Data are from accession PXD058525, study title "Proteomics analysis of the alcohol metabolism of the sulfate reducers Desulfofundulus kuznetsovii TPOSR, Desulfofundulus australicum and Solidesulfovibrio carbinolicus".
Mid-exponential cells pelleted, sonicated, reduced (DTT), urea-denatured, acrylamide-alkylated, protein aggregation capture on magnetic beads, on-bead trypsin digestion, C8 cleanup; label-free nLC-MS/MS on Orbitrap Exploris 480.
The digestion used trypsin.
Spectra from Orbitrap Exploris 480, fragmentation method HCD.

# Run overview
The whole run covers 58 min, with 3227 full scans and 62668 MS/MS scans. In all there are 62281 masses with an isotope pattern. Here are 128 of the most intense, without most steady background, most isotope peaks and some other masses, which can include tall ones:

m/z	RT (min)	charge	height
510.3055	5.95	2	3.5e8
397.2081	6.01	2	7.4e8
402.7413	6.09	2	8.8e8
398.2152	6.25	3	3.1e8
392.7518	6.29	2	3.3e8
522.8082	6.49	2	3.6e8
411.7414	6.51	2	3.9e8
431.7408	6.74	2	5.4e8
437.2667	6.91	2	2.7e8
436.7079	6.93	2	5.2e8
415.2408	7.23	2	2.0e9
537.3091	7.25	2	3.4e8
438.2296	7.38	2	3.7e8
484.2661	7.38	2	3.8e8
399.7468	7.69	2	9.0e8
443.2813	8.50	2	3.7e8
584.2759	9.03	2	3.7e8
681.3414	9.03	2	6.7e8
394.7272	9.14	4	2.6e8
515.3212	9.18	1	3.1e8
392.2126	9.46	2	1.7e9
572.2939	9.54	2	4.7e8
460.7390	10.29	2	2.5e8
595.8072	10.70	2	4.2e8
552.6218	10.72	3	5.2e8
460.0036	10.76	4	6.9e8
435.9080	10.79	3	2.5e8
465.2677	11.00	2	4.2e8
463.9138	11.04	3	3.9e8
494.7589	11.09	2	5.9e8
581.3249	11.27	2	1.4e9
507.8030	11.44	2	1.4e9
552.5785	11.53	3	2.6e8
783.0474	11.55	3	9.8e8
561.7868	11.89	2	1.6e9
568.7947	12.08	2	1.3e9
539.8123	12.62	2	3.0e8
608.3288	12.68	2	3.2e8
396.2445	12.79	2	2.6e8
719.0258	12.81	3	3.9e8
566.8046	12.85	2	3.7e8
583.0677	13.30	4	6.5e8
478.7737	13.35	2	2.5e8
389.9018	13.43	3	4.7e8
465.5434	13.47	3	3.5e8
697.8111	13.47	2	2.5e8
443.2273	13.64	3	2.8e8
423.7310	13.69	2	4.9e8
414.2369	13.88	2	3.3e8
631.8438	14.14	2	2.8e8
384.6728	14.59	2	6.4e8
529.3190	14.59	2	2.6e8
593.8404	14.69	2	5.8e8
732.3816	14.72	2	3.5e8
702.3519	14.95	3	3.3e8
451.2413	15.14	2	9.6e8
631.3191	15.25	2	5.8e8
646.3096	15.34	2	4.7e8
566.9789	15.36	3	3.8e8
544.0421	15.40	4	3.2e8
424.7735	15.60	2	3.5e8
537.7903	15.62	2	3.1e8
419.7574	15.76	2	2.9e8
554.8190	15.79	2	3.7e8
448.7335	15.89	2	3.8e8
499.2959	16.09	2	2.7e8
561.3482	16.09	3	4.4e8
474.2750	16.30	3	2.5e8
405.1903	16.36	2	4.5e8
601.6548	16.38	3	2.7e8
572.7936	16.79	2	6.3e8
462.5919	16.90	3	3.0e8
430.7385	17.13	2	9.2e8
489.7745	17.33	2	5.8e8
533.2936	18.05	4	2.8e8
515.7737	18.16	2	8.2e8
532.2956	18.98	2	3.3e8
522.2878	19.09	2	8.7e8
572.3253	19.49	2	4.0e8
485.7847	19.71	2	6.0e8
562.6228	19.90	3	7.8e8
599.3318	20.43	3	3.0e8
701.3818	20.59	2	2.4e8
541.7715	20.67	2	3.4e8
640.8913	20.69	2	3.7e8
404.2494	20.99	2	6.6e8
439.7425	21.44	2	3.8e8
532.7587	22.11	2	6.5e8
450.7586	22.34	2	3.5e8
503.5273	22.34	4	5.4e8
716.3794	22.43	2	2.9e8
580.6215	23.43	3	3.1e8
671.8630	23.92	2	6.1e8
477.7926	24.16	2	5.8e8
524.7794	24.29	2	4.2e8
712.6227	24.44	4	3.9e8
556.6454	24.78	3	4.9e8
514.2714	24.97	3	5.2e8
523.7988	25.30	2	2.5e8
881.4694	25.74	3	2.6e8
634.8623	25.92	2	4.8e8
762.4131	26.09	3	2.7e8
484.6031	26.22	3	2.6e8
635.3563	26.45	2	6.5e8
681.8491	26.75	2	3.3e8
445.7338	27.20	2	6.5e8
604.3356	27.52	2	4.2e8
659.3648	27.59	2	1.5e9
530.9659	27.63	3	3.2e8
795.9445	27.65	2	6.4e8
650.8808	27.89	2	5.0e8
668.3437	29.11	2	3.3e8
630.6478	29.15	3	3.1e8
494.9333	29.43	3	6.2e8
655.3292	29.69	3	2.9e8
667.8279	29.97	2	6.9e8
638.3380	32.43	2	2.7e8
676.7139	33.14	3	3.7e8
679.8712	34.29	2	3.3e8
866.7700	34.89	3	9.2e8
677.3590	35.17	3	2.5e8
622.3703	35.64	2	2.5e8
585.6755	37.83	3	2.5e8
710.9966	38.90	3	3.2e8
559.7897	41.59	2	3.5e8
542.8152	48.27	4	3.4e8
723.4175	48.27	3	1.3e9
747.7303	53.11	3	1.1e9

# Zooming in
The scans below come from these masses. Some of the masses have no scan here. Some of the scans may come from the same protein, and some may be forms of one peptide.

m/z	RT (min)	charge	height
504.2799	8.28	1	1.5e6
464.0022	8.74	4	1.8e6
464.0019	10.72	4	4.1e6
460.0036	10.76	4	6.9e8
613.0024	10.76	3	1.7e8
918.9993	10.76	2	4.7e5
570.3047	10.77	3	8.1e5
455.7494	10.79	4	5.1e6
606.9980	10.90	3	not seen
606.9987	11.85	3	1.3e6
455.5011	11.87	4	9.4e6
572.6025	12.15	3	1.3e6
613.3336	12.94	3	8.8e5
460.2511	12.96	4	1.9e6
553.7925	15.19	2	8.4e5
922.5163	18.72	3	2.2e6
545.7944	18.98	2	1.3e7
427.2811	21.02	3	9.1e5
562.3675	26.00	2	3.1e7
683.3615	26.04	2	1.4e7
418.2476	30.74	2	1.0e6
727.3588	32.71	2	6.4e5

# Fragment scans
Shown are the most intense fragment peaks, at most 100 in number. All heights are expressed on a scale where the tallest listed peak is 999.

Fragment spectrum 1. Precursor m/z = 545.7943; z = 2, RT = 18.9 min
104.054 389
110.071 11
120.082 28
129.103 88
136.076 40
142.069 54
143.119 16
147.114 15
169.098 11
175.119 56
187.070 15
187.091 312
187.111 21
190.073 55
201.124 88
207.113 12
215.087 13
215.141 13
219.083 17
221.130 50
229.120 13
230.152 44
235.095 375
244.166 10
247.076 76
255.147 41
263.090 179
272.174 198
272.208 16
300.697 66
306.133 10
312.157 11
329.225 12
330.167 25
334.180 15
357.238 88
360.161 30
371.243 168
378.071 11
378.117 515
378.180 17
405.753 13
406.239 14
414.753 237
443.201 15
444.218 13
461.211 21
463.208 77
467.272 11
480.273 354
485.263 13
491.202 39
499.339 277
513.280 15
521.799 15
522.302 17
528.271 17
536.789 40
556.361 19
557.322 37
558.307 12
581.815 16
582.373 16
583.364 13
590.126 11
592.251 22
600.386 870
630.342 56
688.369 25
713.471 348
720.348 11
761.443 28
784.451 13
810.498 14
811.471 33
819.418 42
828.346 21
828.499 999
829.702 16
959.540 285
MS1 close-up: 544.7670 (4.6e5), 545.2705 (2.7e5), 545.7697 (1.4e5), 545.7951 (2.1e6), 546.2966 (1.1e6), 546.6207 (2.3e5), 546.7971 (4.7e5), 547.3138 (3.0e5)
Leading candidate: MMDITKVPR
Certainty: firm, 99%
Alternative assignments: -
Source protein: Chemotaxis protein CheW (C3Y92_09935, A0A4P6HLF8, Solidesulfovibrio carbinolicus)
Marked peaks: imm M = 104.054 | y1 = 175.119 | internal DI-CO = 201.124 | internal IT = 215.141 | internal MD-CO = 219.083 | internal DI = 229.120 | internal TK = 230.152 | a2 = 235.095 | internal MD = 247.076 | y2-NH3 = 255.147 | b2 = 263.090 | y2 = 272.174 | y5 2+ = 300.697 | internal DIT-H2O = 312.157 | internal DIT = 330.167 | y6 2+ = 357.238 | internal MDI = 360.161 | y3 = 371.243 | b3 = 378.117 | y7-NH3 2+ = 406.239 | y7 2+ = 414.753 | internal MDIT = 461.211 | a4 = 463.208 | y8 2+ = 480.273 | b4 = 491.202 | y4 = 499.339 | precursor-H2O 2+ = 536.789 | y5-H2O = 582.373 | y5-NH3 = 583.364 | b5 = 592.251 | y5 = 600.386 | y6 = 713.471 | b6 = 720.348 | y7-NH3 = 811.471 | b7 = 819.418 | y7 = 828.499 | y8 = 959.540

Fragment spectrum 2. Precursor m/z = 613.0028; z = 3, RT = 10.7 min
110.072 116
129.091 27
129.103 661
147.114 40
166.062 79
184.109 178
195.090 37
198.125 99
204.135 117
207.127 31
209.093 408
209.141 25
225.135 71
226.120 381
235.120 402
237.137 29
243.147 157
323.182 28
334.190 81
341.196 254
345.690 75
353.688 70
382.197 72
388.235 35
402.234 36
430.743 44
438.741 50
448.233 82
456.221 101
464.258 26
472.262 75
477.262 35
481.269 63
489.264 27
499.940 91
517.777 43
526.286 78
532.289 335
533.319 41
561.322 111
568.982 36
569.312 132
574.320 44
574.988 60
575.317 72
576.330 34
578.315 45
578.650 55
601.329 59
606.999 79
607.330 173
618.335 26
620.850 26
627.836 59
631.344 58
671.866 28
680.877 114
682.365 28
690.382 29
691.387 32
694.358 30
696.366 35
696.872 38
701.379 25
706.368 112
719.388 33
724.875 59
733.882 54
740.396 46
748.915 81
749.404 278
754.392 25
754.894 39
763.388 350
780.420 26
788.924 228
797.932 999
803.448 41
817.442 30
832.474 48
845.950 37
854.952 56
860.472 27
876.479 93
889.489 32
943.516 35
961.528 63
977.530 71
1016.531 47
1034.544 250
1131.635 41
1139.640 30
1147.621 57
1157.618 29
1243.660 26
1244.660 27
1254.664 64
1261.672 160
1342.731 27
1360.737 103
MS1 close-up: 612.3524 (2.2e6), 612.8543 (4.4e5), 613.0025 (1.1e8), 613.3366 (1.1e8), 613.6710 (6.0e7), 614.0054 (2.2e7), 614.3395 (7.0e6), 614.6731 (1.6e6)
Leading candidate: NKPHVNIGTIGHIDHGK
Certainty: firm, 98%
Alternative assignments: -
Source protein: Elongation factor Tu (tuf, A0A4P6HN18, Solidesulfovibrio carbinolicus)
Marked peaks: imm H = 110.072 | y1-H2O = 129.103 | y1 = 147.114 | internal GH = 195.090 | y2 = 204.135 | internal PH-CO = 207.127 | internal HV-CO = 209.141 | b2-H2O = 225.135 | b2-NH3 = 226.120 | internal PH = 235.120 | internal HV = 237.137 | b2 = 243.147 | internal PHV = 334.190 | y3 = 341.196 | b6 2+ = 345.690 | y6 2+ = 353.688 | y7 2+ = 382.197 | b7 2+ = 402.234 | b8 2+ = 430.743 | y8 2+ = 438.741 | internal PHVN = 448.233 | y4 = 456.221 | b9-H2O 2+ = 472.262 | b4 = 477.262 | b9 2+ = 481.269 | y9 2+ = 489.264 | y14 3+ = 499.940 | y10 2+ = 517.777 | y15 3+ = 532.289 | internal PHVNI = 561.322 | y5 = 569.312 | y11 2+ = 574.320 | y16 3+ = 574.988 | y16 3+ isotope = 575.317 | b5 = 576.330 | precursor-H2O 3+ = 606.999 | precursor-NH3 3+ = 607.330 | y12 2+ = 631.344 | y13-H2O 2+ = 671.866 | y13 2+ = 680.877 | b6 = 690.382 | b13 2+ = 691.387 | y6 = 706.368 | b14-NH3 2+ = 740.396 | b14 2+ = 748.915 | y14 2+ = 749.404 | y7 = 763.388 | y15-H2O 2+ = 788.924 | y15 2+ = 797.932 | b7 = 803.448 | b15 2+ = 817.442 | b16 2+ = 845.950 | b8 = 860.472 | y8 = 876.479 | b9-H2O = 943.516 | b9 = 961.528 | y9 = 977.530 | y10-H2O = 1016.531 | y10 = 1034.544 | b11 = 1131.635 | y11 = 1147.621 | y12-H2O = 1243.660 | y12-NH3 = 1244.660 | y12 = 1261.672 | y13-H2O = 1342.731 | y13 = 1360.737

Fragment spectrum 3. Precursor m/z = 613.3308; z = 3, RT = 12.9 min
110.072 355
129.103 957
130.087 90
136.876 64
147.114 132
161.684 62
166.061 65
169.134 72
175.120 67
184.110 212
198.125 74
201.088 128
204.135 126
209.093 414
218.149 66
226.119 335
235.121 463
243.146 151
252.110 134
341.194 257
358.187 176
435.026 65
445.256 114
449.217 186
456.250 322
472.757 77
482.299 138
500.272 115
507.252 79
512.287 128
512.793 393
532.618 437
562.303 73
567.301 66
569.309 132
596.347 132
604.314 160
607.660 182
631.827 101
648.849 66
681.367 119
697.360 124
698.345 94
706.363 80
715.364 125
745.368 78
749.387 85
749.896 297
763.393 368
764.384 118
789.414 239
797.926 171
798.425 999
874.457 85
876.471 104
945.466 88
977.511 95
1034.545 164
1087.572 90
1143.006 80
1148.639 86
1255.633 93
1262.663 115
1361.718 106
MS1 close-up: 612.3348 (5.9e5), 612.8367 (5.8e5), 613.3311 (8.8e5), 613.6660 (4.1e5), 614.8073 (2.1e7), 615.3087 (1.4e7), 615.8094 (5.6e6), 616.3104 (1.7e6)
Compared with scan 2, the neutral mass is about 0.98 Da heavier. The peaks in common include scan 2's y2, y3, y5, y6, y7, y8, y9 and y10. Moved by the same mass, divided by the ion's charge: scan 2's y12 to 1262.663, y12 2+ to 631.827, y13 to 1361.718, y13 2+ to 681.367, y14 2+ to 749.896.
Leading candidate: NKPHVN(+0.98)IGTIGHIDHGK
Certainty: good, 95%
Alternative assignments: -
Source protein: Elongation factor Tu (tuf, A0A4P6HN18, Solidesulfovibrio carbinolicus)
Marked peaks: imm H = 110.072 | y1-H2O = 129.103 | y1-NH3 = 130.087 | y1 = 147.114 | y2 = 204.135 | b2-NH3 = 226.119 | internal PH = 235.121 | b2 = 243.146 | y3 = 341.194 | internal PHVN(+0.98) = 449.217 | b9-H2O 2+ = 472.757 | y15 3+ = 532.618 | internal PHVN(+0.98)I = 562.303 | y5 = 569.309 | precursor-NH3 3+ = 607.660 | y12 2+ = 631.827 | y13 2+ = 681.367 | y6 = 706.363 | y7-H2O = 745.368 | b14 2+ = 749.387 | y14 2+ = 749.896 | y7 = 763.393 | y15-H2O 2+ = 789.414 | y15 2+ = 798.425 | y8 = 876.471 | b9-NH3 = 945.466 | y9 = 977.511 | y10 = 1034.545 | y12 = 1262.663 | y13 = 1361.718

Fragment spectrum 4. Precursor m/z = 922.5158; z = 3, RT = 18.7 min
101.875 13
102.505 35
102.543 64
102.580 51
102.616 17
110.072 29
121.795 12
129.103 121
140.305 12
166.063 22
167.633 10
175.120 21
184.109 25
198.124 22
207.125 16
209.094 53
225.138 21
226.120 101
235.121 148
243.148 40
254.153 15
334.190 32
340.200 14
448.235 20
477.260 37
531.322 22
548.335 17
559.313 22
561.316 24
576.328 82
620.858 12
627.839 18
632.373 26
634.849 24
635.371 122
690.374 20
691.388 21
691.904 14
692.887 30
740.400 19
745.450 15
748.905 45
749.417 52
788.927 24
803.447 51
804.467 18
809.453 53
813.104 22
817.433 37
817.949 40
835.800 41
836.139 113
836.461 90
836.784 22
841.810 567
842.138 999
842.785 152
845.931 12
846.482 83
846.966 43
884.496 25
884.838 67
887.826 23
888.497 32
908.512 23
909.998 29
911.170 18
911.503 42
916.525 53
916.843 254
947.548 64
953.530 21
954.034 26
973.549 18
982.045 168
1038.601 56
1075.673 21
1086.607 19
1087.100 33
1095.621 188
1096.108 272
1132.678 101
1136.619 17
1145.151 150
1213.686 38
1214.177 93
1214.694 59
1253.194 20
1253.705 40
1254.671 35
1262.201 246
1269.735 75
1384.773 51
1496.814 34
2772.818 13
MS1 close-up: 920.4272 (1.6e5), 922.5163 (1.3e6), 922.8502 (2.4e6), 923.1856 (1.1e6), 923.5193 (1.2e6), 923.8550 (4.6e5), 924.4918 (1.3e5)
Against scan 2, the neutral mass is about 928.54 Da heavier. Recurring here: scan 2's b4, b5, b6, b7, b13 2+, b14 2+, b15 2+ and b16 2+. Shifted by that mass, divided by the ion's charge: that scan's y1 to 1075.673 (y10 here), y2 to 1132.678 (y11 here), y3 to 1269.735 (y12 here), y4 to 1384.773 (y13 here), y6 2+ to 817.949 (y15 2+ here).
Leading candidate: NKPHVNIGTIGHIDHGKTTLTAAITR
Certainty: firm, 99%
Alternative assignments: -
Source protein: Elongation factor Tu (tuf, A0A4P6HN18, Solidesulfovibrio carbinolicus)
Marked peaks: imm H = 110.072 | y1 = 175.120 | internal PH-CO = 207.125 | b2-H2O = 225.138 | b2-NH3 = 226.120 | internal PH = 235.121 | b2 = 243.148 | internal PHV = 334.190 | b3 = 340.200 | internal PHVN = 448.235 | b4 = 477.260 | y5 = 531.322 | a5 = 548.335 | internal PHVNI = 561.316 | b5 = 576.328 | y6 = 632.373 | b12 2+ = 634.849 | y12 2+ = 635.371 | b6 = 690.374 | b13 2+ = 691.388 | y13 2+ = 692.887 | b14-NH3 2+ = 740.400 | y7 = 745.450 | b14 2+ = 748.905 | y14 2+ = 749.417 | b7 = 803.447 | y15-NH3 2+ = 809.453 | b15 2+ = 817.433 | y15 2+ = 817.949 | b16 2+ = 845.931 | y16 2+ = 846.482 | y25 3+ = 884.496 | b17 2+ = 909.998 | precursor-H2O 3+ = 916.525 | precursor-NH3 3+ = 916.843 | y9 = 947.548 | y18 2+ = 953.530 | y18 2+ isotope = 954.034 | y19-NH3 2+ = 973.549 | y19 2+ = 982.045 | y20 2+ = 1038.601 | y10 = 1075.673 | y21-H2O 2+ = 1086.607 | y21-NH3 2+ = 1087.100 | y21 2+ = 1095.621 | y11 = 1132.678 | y22-NH3 2+ = 1136.619 | y22 2+ = 1145.151 | y23 2+ = 1213.686 | y24-H2O 2+ = 1253.194 | y24-NH3 2+ = 1253.705 | y24 2+ = 1262.201 | y12 = 1269.735 | y13 = 1384.773 | b14 = 1496.814

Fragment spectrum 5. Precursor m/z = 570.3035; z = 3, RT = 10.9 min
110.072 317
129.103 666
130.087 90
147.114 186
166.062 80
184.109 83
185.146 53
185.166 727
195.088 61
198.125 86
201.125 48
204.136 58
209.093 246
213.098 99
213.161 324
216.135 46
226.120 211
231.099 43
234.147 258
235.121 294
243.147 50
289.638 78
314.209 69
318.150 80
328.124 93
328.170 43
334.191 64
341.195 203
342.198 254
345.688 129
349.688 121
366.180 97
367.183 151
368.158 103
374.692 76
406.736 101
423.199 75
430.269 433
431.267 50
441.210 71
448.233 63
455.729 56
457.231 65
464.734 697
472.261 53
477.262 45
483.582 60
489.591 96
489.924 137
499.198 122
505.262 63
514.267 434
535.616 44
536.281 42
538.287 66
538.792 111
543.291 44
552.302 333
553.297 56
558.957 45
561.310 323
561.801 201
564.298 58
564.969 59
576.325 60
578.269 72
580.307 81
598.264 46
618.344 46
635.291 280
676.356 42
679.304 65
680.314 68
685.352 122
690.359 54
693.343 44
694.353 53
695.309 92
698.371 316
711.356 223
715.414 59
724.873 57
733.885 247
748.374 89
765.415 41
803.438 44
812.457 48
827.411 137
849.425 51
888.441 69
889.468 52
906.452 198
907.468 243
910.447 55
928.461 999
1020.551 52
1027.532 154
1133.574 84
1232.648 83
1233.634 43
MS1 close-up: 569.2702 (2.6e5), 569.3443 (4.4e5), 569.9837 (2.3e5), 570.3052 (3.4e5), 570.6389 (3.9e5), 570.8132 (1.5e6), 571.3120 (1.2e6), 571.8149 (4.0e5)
Compared with scan 2, this peptide measures about 128.10 Da lighter. The two peak together, so the shorter may have broken off the longer in the ion source. Recurring here: that scan's b2, b4, b5 and b6 2+. Shifted by that mass, divided by the ion's charge: that scan's y3 to 213.098 (y2 here), y4 to 328.124 (y3 here), y5 to 441.210 (y4 here), y6 to 578.269 (y5 here), y6 2+ to 289.638 (y5 2+ here).
Leading candidate: NKPHVNIGTIGHIDHG
Certainty: firm, 99%
Alternative assignments: -
Source protein: Elongation factor Tu (tuf, A0A4P6HN18, Solidesulfovibrio carbinolicus)
Marked peaks: imm H = 110.072 | y2-H2O = 195.088 | y2 = 213.098 | b2-NH3 = 226.120 | b2 = 243.147 | y5 2+ = 289.638 | y6 2+ = 318.150 | y3 = 328.124 | internal PHV = 334.191 | b6 2+ = 345.688 | internal HID = 366.180 | y7 2+ = 374.692 | y4-H2O = 423.199 | y4 = 441.210 | internal PHVN = 448.233 | b9-H2O 2+ = 472.261 | b4 = 477.262 | y14 3+ = 489.591 | y14 3+ isotope = 489.924 | precursor-H2O 3+ = 564.298 | b5 = 576.325 | y5 = 578.269 | y6 = 635.291 | y13-H2O 2+ = 676.356 | y13 2+ = 685.352 | b6 = 690.359 | y14-H2O 2+ = 724.873 | y14 2+ = 733.885 | y7 = 748.374 | y8 = 849.425 | y9-H2O = 888.441 | y9 = 906.452 | y11 = 1133.574 | y12 = 1232.648

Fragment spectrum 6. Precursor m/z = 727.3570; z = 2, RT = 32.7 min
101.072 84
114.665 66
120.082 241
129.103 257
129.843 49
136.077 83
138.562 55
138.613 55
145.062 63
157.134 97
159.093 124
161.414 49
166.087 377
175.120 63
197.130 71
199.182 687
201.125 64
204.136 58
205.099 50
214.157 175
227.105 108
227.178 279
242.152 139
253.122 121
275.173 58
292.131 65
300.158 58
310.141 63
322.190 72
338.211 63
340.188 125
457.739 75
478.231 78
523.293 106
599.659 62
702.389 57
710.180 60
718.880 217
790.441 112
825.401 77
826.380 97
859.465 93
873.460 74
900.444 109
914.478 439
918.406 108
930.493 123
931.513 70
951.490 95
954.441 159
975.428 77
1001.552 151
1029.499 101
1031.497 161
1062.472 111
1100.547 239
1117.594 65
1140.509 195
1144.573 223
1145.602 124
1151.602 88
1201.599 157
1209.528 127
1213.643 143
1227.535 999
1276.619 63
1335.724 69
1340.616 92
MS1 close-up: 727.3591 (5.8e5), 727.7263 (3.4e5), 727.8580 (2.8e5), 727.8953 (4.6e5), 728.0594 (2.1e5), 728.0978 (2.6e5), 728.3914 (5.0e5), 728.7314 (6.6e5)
Leading candidate: LLSGEERDMLGSF
Certainty: firm, 99%
Alternative assignments: -
Source protein: Chemotaxis protein CheW (C3Y92_09935, A0A4P6HLF8, Solidesulfovibrio carbinolicus)
Marked peaks: imm F = 120.082 | internal SG = 145.062 | y1 = 166.087 | a2 = 199.182 | internal LS = 201.125 | b2 = 227.178 | y2 = 253.122 | y3-H2O = 292.131 | y3 = 310.141 | y7 = 825.401 | b8 = 900.444 | y8 = 954.441 | b9 = 1031.497 | y10 = 1140.509 | b10 = 1144.573 | b11 = 1201.599 | y11-H2O = 1209.528 | y11 = 1227.535 | y12 = 1340.616

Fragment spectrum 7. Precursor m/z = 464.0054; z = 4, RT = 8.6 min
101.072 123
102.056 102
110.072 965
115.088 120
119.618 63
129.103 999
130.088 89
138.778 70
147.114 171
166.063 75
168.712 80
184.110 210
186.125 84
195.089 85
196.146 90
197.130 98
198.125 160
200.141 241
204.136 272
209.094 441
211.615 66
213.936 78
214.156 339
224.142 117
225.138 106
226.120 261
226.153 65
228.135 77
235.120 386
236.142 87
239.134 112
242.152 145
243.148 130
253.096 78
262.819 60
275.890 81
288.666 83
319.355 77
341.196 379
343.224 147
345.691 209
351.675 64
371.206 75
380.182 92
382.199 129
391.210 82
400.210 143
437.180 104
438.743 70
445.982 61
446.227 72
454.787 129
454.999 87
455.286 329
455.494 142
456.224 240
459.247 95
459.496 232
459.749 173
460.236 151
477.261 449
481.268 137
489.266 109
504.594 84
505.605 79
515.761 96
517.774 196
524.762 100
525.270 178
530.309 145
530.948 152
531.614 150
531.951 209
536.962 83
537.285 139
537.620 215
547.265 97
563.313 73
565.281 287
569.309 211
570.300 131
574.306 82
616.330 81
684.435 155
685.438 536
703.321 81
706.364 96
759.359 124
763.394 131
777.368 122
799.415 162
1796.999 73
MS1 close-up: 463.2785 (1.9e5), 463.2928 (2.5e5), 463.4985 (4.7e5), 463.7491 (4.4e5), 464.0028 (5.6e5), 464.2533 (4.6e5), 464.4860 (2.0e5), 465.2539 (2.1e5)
Leading candidate: unassigned

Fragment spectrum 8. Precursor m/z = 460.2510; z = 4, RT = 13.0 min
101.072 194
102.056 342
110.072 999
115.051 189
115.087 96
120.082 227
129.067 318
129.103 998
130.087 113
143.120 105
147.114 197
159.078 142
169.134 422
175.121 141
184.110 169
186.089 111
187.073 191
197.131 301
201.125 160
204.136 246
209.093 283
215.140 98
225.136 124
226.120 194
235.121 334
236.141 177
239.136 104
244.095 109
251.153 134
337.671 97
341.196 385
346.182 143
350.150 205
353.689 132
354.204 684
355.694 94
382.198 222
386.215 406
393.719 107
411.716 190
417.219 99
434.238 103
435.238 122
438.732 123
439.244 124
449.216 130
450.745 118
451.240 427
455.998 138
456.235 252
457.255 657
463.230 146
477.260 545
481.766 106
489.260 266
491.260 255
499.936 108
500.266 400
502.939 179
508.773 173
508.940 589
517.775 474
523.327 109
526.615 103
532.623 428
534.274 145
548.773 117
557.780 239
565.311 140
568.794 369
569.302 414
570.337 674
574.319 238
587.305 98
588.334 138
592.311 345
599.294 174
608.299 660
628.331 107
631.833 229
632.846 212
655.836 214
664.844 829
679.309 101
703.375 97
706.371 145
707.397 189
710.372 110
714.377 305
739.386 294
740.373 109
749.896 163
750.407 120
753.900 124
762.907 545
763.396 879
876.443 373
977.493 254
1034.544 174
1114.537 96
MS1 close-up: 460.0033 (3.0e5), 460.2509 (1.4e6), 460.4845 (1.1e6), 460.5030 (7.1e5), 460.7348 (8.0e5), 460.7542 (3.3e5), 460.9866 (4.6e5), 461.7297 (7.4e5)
Same neutral mass as scan 3, in a different charge state and at about the same time. Shared peaks include that scan's y3, y5, y6, y7, y10, y12 2+, y14 2+ and y15 3+.
Leading candidate: NKPHVN(+0.98)IGTIGHIDHGK
Certainty: firm, 99%
Alternative assignments: -
Source protein: Elongation factor Tu (tuf, A0A4P6HN18, Solidesulfovibrio carbinolicus)
Marked peaks: imm H = 110.072 | y1-H2O = 129.103 | y1-NH3 = 130.087 | y1 = 147.114 | y2 = 204.136 | b2-H2O = 225.136 | b2-NH3 = 226.120 | b4 2+ = 239.136 | b6-NH3 2+ = 337.671 | y3 = 341.196 | b6 2+ = 346.182 | y6 2+ = 353.689 | y7 2+ = 382.198 | b7-H2O 2+ = 393.719 | internal PHVN(+0.98) = 449.216 | precursor-NH3 4+ = 455.998 | b4 = 477.260 | b9 2+ = 481.766 | y9 2+ = 489.260 | b14 3+ = 499.936 | y14 3+ = 500.266 | y10-H2O 2+ = 508.773 | y10 2+ = 517.775 | y15 3+ = 532.623 | y11-H2O 2+ = 565.311 | y5 = 569.302 | y11 2+ = 574.319 | y12 2+ = 631.833 | y6 = 706.371 | y14 2+ = 749.896 | y7 = 763.396 | y10 = 1034.544

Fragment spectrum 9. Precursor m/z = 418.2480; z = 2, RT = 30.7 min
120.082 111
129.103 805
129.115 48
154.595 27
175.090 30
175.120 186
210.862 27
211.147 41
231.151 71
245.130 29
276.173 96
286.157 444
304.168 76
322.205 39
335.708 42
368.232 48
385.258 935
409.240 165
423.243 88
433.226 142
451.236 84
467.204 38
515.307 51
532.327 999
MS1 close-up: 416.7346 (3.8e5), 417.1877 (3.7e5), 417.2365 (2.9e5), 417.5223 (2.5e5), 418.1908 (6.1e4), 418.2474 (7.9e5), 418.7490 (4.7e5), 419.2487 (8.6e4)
Leading candidate: unassigned

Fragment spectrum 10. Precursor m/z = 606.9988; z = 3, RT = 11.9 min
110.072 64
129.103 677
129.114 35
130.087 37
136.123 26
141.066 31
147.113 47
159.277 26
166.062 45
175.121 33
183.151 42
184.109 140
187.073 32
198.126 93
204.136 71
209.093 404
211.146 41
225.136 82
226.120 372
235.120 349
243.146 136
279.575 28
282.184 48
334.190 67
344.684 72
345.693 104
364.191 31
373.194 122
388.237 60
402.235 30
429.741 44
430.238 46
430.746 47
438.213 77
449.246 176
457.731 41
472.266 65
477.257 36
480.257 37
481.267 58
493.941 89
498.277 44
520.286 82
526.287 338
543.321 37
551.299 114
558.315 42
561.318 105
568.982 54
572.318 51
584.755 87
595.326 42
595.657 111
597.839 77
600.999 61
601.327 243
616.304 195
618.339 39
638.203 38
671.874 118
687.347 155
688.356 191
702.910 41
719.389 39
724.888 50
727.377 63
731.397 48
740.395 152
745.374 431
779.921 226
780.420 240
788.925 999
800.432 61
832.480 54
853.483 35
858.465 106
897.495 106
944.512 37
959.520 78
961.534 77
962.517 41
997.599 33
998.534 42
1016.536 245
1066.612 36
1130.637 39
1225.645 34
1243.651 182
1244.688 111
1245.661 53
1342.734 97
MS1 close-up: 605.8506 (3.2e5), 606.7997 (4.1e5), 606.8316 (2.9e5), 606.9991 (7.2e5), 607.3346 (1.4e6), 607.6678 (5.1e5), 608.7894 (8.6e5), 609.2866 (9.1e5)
Compared with scan 2, the neutral mass is about 18.01 Da lighter. The peaks in common include scan 2's b4, b6 2+, b7 2+, b8 2+, b9, b9 2+, y1 and y2. Moved by the same mass, divided by the ion's charge: scan 2's y4 to 438.213, y5 to 551.299, y6 to 688.356, y6 2+ to 344.684, y7 to 745.374.
Leading candidate: NKPHVNIGTIGHID(-18.01)HGK
Certainty: good, 85%
Alternative assignments: -
Source protein: Elongation factor Tu (tuf, A0A4P6HN18, Solidesulfovibrio carbinolicus)
Marked peaks: imm H = 110.072 | y1-H2O = 129.103 | y1-NH3 = 130.087 | y1 = 147.113 | y2 = 204.136 | b2-H2O = 225.136 | b2-NH3 = 226.120 | internal PH = 235.120 | b2 = 243.146 | internal PHV = 334.190 | y6 2+ = 344.684 | b6 2+ = 345.693 | y7-H2O 2+ = 364.191 | y7 2+ = 373.194 | b7 2+ = 402.235 | y8 2+ = 429.741 | b8 2+ = 430.746 | y4 = 438.213 | b9-H2O 2+ = 472.266 | b4 = 477.257 | y9 2+ = 480.257 | b9 2+ = 481.267 | y15 3+ = 526.287 | y5 = 551.299 | b5-H2O = 558.315 | internal PHVNI = 561.318 | y16 3+ = 568.982 | precursor-H2O 3+ = 600.999 | precursor-NH3 3+ = 601.327 | internal PHVNIG = 618.339 | y13 2+ = 671.874 | y6 = 688.356 | y7-H2O = 727.377 | b14-NH3 2+ = 731.397 | y14 2+ = 740.395 | y7 = 745.374 | y15-H2O 2+ = 779.921 | y15-NH3 2+ = 780.420 | y15 2+ = 788.925 | y8 = 858.465 | b9-NH3 = 944.512 | y9 = 959.520 | b9 = 961.534 | y10-H2O = 998.534 | y10 = 1016.536 | y12-H2O = 1225.645 | y12 = 1243.651 | y13 = 1342.734

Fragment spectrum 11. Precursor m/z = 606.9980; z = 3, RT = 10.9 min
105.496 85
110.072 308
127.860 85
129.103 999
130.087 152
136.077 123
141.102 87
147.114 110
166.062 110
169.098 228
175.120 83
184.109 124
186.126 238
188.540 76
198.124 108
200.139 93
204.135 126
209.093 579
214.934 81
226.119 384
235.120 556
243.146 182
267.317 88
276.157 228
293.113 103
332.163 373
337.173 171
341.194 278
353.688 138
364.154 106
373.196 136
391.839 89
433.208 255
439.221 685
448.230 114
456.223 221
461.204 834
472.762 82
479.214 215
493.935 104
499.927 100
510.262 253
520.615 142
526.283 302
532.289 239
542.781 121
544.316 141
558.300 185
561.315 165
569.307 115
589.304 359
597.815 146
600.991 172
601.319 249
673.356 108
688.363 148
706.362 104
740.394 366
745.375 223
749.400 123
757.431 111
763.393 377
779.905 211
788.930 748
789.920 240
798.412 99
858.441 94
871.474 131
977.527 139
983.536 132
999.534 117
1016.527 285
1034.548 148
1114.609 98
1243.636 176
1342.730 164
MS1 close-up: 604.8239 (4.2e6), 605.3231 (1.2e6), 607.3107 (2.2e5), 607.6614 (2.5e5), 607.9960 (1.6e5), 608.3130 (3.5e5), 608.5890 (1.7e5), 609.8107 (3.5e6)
Leading candidate: no reliable match

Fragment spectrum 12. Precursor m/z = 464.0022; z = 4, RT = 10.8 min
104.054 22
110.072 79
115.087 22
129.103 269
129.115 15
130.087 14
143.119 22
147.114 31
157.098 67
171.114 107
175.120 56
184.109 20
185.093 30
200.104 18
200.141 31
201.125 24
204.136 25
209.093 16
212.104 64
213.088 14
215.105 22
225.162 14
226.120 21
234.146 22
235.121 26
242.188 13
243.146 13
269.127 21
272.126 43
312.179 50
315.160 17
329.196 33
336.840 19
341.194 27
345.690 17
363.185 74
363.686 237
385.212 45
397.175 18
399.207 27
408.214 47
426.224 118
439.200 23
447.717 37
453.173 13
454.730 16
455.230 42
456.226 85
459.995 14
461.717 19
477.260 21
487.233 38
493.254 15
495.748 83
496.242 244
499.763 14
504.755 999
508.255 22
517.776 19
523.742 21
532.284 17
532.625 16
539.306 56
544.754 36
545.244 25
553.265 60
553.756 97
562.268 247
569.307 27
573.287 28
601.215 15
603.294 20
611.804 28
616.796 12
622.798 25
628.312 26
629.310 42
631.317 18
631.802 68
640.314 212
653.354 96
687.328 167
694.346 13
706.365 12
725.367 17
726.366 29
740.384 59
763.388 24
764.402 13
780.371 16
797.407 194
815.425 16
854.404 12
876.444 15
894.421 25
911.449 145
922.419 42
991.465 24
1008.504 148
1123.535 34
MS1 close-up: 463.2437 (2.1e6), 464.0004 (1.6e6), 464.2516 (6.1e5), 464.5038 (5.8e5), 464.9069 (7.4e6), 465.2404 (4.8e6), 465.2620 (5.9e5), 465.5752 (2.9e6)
Leading candidate: NKPH(+15.99)VNIGTIGHIDHGK
Certainty: speculative, 30%
Alternative assignments: NKP(+15.99)HVNIGTIGHIDHGK [speculative, 10%]
Same sequence; the site is what is uncertain.
Source protein: Elongation factor Tu (tuf, A0A4P6HN18, Solidesulfovibrio carbinolicus), if the peptide is right
Marked peaks for the leading candidate: imm H = 110.072 | y1-H2O = 129.103 | y1-NH3 = 130.087 | y1 = 147.114 | y2 = 204.136 | b2-NH3 = 226.120 | b2 = 243.146 | y3 = 341.194 | y4-NH3 = 439.200 | y4 = 456.226 | b4 = 493.254 | y10 2+ = 517.776 | y5 = 569.307 | b6 = 706.365 | y7 = 763.388 | y15-NH3 2+ = 797.407

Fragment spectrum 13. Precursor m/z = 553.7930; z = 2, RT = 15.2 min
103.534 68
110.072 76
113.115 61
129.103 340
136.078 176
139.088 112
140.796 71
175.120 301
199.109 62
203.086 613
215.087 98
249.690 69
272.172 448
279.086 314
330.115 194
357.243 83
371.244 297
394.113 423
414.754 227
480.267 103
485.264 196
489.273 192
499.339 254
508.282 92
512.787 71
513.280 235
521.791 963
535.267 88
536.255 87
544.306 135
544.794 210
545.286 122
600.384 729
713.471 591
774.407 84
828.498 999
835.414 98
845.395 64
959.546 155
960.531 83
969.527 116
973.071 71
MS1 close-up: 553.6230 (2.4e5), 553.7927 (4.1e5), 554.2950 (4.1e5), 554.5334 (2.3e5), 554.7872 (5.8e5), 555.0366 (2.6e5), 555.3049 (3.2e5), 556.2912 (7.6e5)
Relative to scan 1, the neutral mass is about 16.00 Da heavier. Recurring here: scan 1's y4, y5, y6, y6 2+, y7, y7 2+, y8 and y8 2+. Shifted by that mass: scan 1's b2 to 279.086, b3 to 394.113, b7 to 835.414.
Leading candidate: M(+15.99)MDITKVPR
Certainty: good, 95%
Alternative assignments: -
Source protein: Chemotaxis protein CheW (C3Y92_09935, A0A4P6HLF8, Solidesulfovibrio carbinolicus)
Marked peaks: y1 = 175.120 | b2-CH4SO = 215.087 | y2 = 272.172 | b2 = 279.086 | b3-CH4SO = 330.115 | y6 2+ = 357.243 | y3 = 371.244 | b3 = 394.113 | y7 2+ = 414.754 | y8 2+ = 480.267 | y4 = 499.339 | precursor-CH4SO 2+ = 521.791 | precursor-H2O 2+ = 544.794 | precursor-NH3 2+ = 545.286 | y5 = 600.384 | y6 = 713.471 | y7 = 828.498 | b7 = 835.414 | y8 = 959.546

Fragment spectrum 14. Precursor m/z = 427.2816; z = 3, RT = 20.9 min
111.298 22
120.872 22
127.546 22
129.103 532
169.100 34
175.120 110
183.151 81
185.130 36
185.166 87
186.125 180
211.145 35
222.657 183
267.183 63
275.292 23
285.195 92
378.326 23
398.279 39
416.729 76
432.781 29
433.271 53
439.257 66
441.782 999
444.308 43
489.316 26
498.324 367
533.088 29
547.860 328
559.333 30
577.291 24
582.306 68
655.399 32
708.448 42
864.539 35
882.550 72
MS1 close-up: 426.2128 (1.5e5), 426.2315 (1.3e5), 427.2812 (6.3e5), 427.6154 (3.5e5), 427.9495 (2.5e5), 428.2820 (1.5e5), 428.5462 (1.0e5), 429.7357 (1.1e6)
Leading candidate: GKVIPIIDLRR
Certainty: firm, 99%
Alternative assignments: -
Source protein: Chemotaxis protein CheW (C3Y92_09935, A0A4P6HLF8, Solidesulfovibrio carbinolicus)
Marked peaks: b2-NH3 = 169.100 | y1 = 175.120 | internal IP-CO = 183.151 | b2 = 186.125 | internal IP = 211.145 | y3 2+ = 222.657 | b3-H2O = 267.183 | b3 = 285.195 | b4 = 398.279 | y7-H2O 2+ = 432.781 | y7-NH3 2+ = 433.271 | internal PIID = 439.257 | y7 2+ = 441.782 | y3 = 444.308 | y8-H2O 2+ = 489.316 | y8 2+ = 498.324 | y9 2+ = 547.860 | y4 = 559.333 | internal PIIDLR = 708.448 | y7-H2O = 864.539 | y7 = 882.550

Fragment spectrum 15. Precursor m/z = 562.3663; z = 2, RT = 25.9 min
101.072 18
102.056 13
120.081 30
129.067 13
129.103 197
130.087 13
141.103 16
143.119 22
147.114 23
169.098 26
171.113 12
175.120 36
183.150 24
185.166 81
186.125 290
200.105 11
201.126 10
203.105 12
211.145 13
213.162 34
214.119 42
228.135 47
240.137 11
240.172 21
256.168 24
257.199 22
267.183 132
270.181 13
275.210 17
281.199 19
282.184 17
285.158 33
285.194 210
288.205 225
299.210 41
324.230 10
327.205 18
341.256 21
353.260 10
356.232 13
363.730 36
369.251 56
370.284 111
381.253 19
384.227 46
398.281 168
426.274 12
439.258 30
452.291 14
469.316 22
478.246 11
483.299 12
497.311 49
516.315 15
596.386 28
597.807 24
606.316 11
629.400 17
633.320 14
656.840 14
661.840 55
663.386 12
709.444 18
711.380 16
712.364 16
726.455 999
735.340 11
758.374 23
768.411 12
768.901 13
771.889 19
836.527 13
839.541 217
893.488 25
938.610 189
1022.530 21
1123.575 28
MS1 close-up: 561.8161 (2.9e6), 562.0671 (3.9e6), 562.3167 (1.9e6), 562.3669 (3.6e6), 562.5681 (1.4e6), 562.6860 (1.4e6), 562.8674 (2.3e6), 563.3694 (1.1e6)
Against scan 14, the neutral mass is about 156.10 Da lighter. Shared peaks include that scan's b2, b3, b4 and y1. Shifted by that mass, divided by the ion's charge: that scan's y3 to 288.205 (y2 here), y7 to 726.455 (y6 here), y7 2+ to 363.730 (y6 2+ here).
Leading candidate: GKVIPIIDLR
Certainty: firm, 99%
Alternative assignments: -
Source protein: Chemotaxis protein CheW (C3Y92_09935, A0A4P6HLF8, Solidesulfovibrio carbinolicus)
Marked peaks: b2-NH3 = 169.098 | y1 = 175.120 | internal IP-CO = 183.150 | b2 = 186.125 | internal IP = 211.145 | a3 = 257.199 | b3-H2O = 267.183 | b3 = 285.194 | y2 = 288.205 | internal IPI = 324.230 | internal KVI = 341.256 | y6 2+ = 363.730 | a4 = 370.284 | b4-NH3 = 381.253 | b4 = 398.281 | internal PIID = 439.258 | y4 = 516.315 | y5 = 629.400 | y6 = 726.455 | b8 = 836.527 | y7 = 839.541 | y8 = 938.610
Probably co-isolated: IVGGVAVINVGAATETEMKEKK/4 at m/z 561.81, with y1 = 147.114 | b2 = 213.162 | b3 = 270.181 | y2 = 275.210 | b4 = 327.205 | b5 = 426.274 | b6 = 497.311 | y5 = 663.386 | y8 = 1022.530 | y9 = 1123.575

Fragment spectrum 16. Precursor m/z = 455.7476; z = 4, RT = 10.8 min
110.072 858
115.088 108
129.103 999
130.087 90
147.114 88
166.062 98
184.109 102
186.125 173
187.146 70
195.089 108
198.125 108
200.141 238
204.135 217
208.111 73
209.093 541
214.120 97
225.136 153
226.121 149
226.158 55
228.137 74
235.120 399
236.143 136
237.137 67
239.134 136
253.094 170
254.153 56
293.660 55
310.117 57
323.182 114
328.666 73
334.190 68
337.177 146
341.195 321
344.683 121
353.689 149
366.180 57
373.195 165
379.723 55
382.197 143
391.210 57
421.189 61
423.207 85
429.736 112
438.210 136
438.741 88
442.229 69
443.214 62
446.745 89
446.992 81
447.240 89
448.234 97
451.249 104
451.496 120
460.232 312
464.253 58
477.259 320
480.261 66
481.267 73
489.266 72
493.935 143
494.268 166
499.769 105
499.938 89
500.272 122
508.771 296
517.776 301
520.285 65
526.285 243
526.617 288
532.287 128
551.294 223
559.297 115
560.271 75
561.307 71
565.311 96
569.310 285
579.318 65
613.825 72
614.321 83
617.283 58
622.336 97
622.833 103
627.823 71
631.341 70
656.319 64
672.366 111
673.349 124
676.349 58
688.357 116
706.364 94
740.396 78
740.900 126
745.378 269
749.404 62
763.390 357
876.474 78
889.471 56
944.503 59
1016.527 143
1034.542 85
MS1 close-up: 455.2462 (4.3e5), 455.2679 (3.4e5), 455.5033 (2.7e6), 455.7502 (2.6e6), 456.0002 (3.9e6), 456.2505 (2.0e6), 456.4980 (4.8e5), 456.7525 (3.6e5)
Leading candidate: NKPHVN(-17.03)IGTIGHIDHGK
Certainty: speculative, 35%
Alternative assignments: N(-17.03)KPHVNIGTIGHIDHGK [speculative, 30%]
Same sequence; the site is what is uncertain.
Source protein: Elongation factor Tu (tuf, A0A4P6HN18, Solidesulfovibrio carbinolicus), if the peptide is right
Marked peaks for the leading candidate: imm H = 110.072 | y1-H2O = 129.103 | y1-NH3 = 130.087 | y1 = 147.114 | y2-H2O = 186.125 | internal GH = 195.089 | y2 = 204.135 | b2-H2O = 225.136 | b2-NH3 = 226.121 | internal KP = 226.158 | internal PH = 235.120 | internal HV = 237.137 | b4 2+ = 239.134 | internal DH = 253.094 | internal DHG = 310.117 | b6-NH3 2+ = 328.666 | internal PHV = 334.190 | b6 2+ = 337.177 | y3 = 341.195 | y6-H2O 2+ = 344.683 | y6 2+ = 353.689 | internal HID = 366.180 | y7-H2O 2+ = 373.195 | y7 2+ = 382.197 | y8-H2O 2+ = 429.736 | y4-H2O = 438.210 | y8 2+ = 438.741 | internal HVN(-17.03)I = 447.240 | precursor-H2O 4+ = 451.249 | precursor-NH3 4+ = 451.496 | b4-NH3 = 460.232 | b4 = 477.259 | y9-H2O 2+ = 480.261 | y9 2+ = 489.266 | b14 3+ = 493.935 | y14 3+ = 494.268 | y10-H2O 2+ = 508.771 | y10 2+ = 517.776 | b10-H2O 2+ = 520.285 | y15 3+ = 526.617 | y5-H2O = 551.294 | b5-NH3 = 559.297 | y11-H2O 2+ = 565.311 | y5 = 569.310 | y12-H2O 2+ = 613.825 | y12-NH3 2+ = 614.321 | y12 2+ = 622.833 | b6-NH3 = 656.319 | y13 2+ = 672.366 | b6 = 673.349 | y6-H2O = 688.357 | y6 = 706.364 | b14 2+ = 740.396 | y14 2+ = 740.900 | y7-H2O = 745.378 | y7 = 763.390 | y8 = 876.474 | b9 = 944.503 | y10-H2O = 1016.527 | y10 = 1034.542

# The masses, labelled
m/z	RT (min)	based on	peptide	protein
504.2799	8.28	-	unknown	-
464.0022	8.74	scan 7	unknown	-
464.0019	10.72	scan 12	NKPH(+15.99)VNIGTIGHIDHGK (only a guess)	tuf, if the peptide is right
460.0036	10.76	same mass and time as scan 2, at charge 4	NKPHVNIGTIGHIDHGK	tuf
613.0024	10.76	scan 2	NKPHVNIGTIGHIDHGK	tuf
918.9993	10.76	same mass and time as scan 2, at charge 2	NKPHVNIGTIGHIDHGK	tuf
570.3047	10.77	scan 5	NKPHVNIGTIGHIDHG	tuf
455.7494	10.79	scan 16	NKPHVN(-17.03)IGTIGHIDHGK (only a guess)	tuf, if the peptide is right
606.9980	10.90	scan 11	unknown	-
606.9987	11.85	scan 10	NKPHVNIGTIGHID(-18.01)HGK	tuf
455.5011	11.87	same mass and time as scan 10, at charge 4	NKPHVNIGTIGHID(-18.01)HGK	tuf
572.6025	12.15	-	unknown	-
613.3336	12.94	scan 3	NKPHVN(+0.98)IGTIGHIDHGK	tuf
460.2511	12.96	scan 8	NKPHVN(+0.98)IGTIGHIDHGK	tuf
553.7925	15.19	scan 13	M(+15.99)MDITKVPR	Chemotaxis protein CheW (A0A4P6HLF8)
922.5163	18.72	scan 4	NKPHVNIGTIGHIDHGKTTLTAAITR	tuf
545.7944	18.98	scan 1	MMDITKVPR	Chemotaxis protein CheW (A0A4P6HLF8)
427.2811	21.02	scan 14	GKVIPIIDLRR	Chemotaxis protein CheW (A0A4P6HLF8)
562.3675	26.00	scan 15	GKVIPIIDLR	Chemotaxis protein CheW (A0A4P6HLF8)
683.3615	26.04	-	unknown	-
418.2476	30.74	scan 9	unknown	-
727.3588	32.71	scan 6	LLSGEERDMLGSF	Chemotaxis protein CheW (A0A4P6HLF8)

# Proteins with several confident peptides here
- Scans 1, 6, 13, 14 and 15: 4 peptides of Chemotaxis protein CheW (C3Y92_09935, A0A4P6HLF8, Solidesulfovibrio carbinolicus). These scans cover residues 38-46, 59-69 and 146-158 of its 158 residues.
- Scans 2, 3, 4, 5, 8 and 10: 3 peptides of Elongation factor Tu (tuf, A0A4P6HN18, Solidesulfovibrio carbinolicus). These scans cover residues 9-34 of its 397 residues. Scans 12 and 16 may belong here too.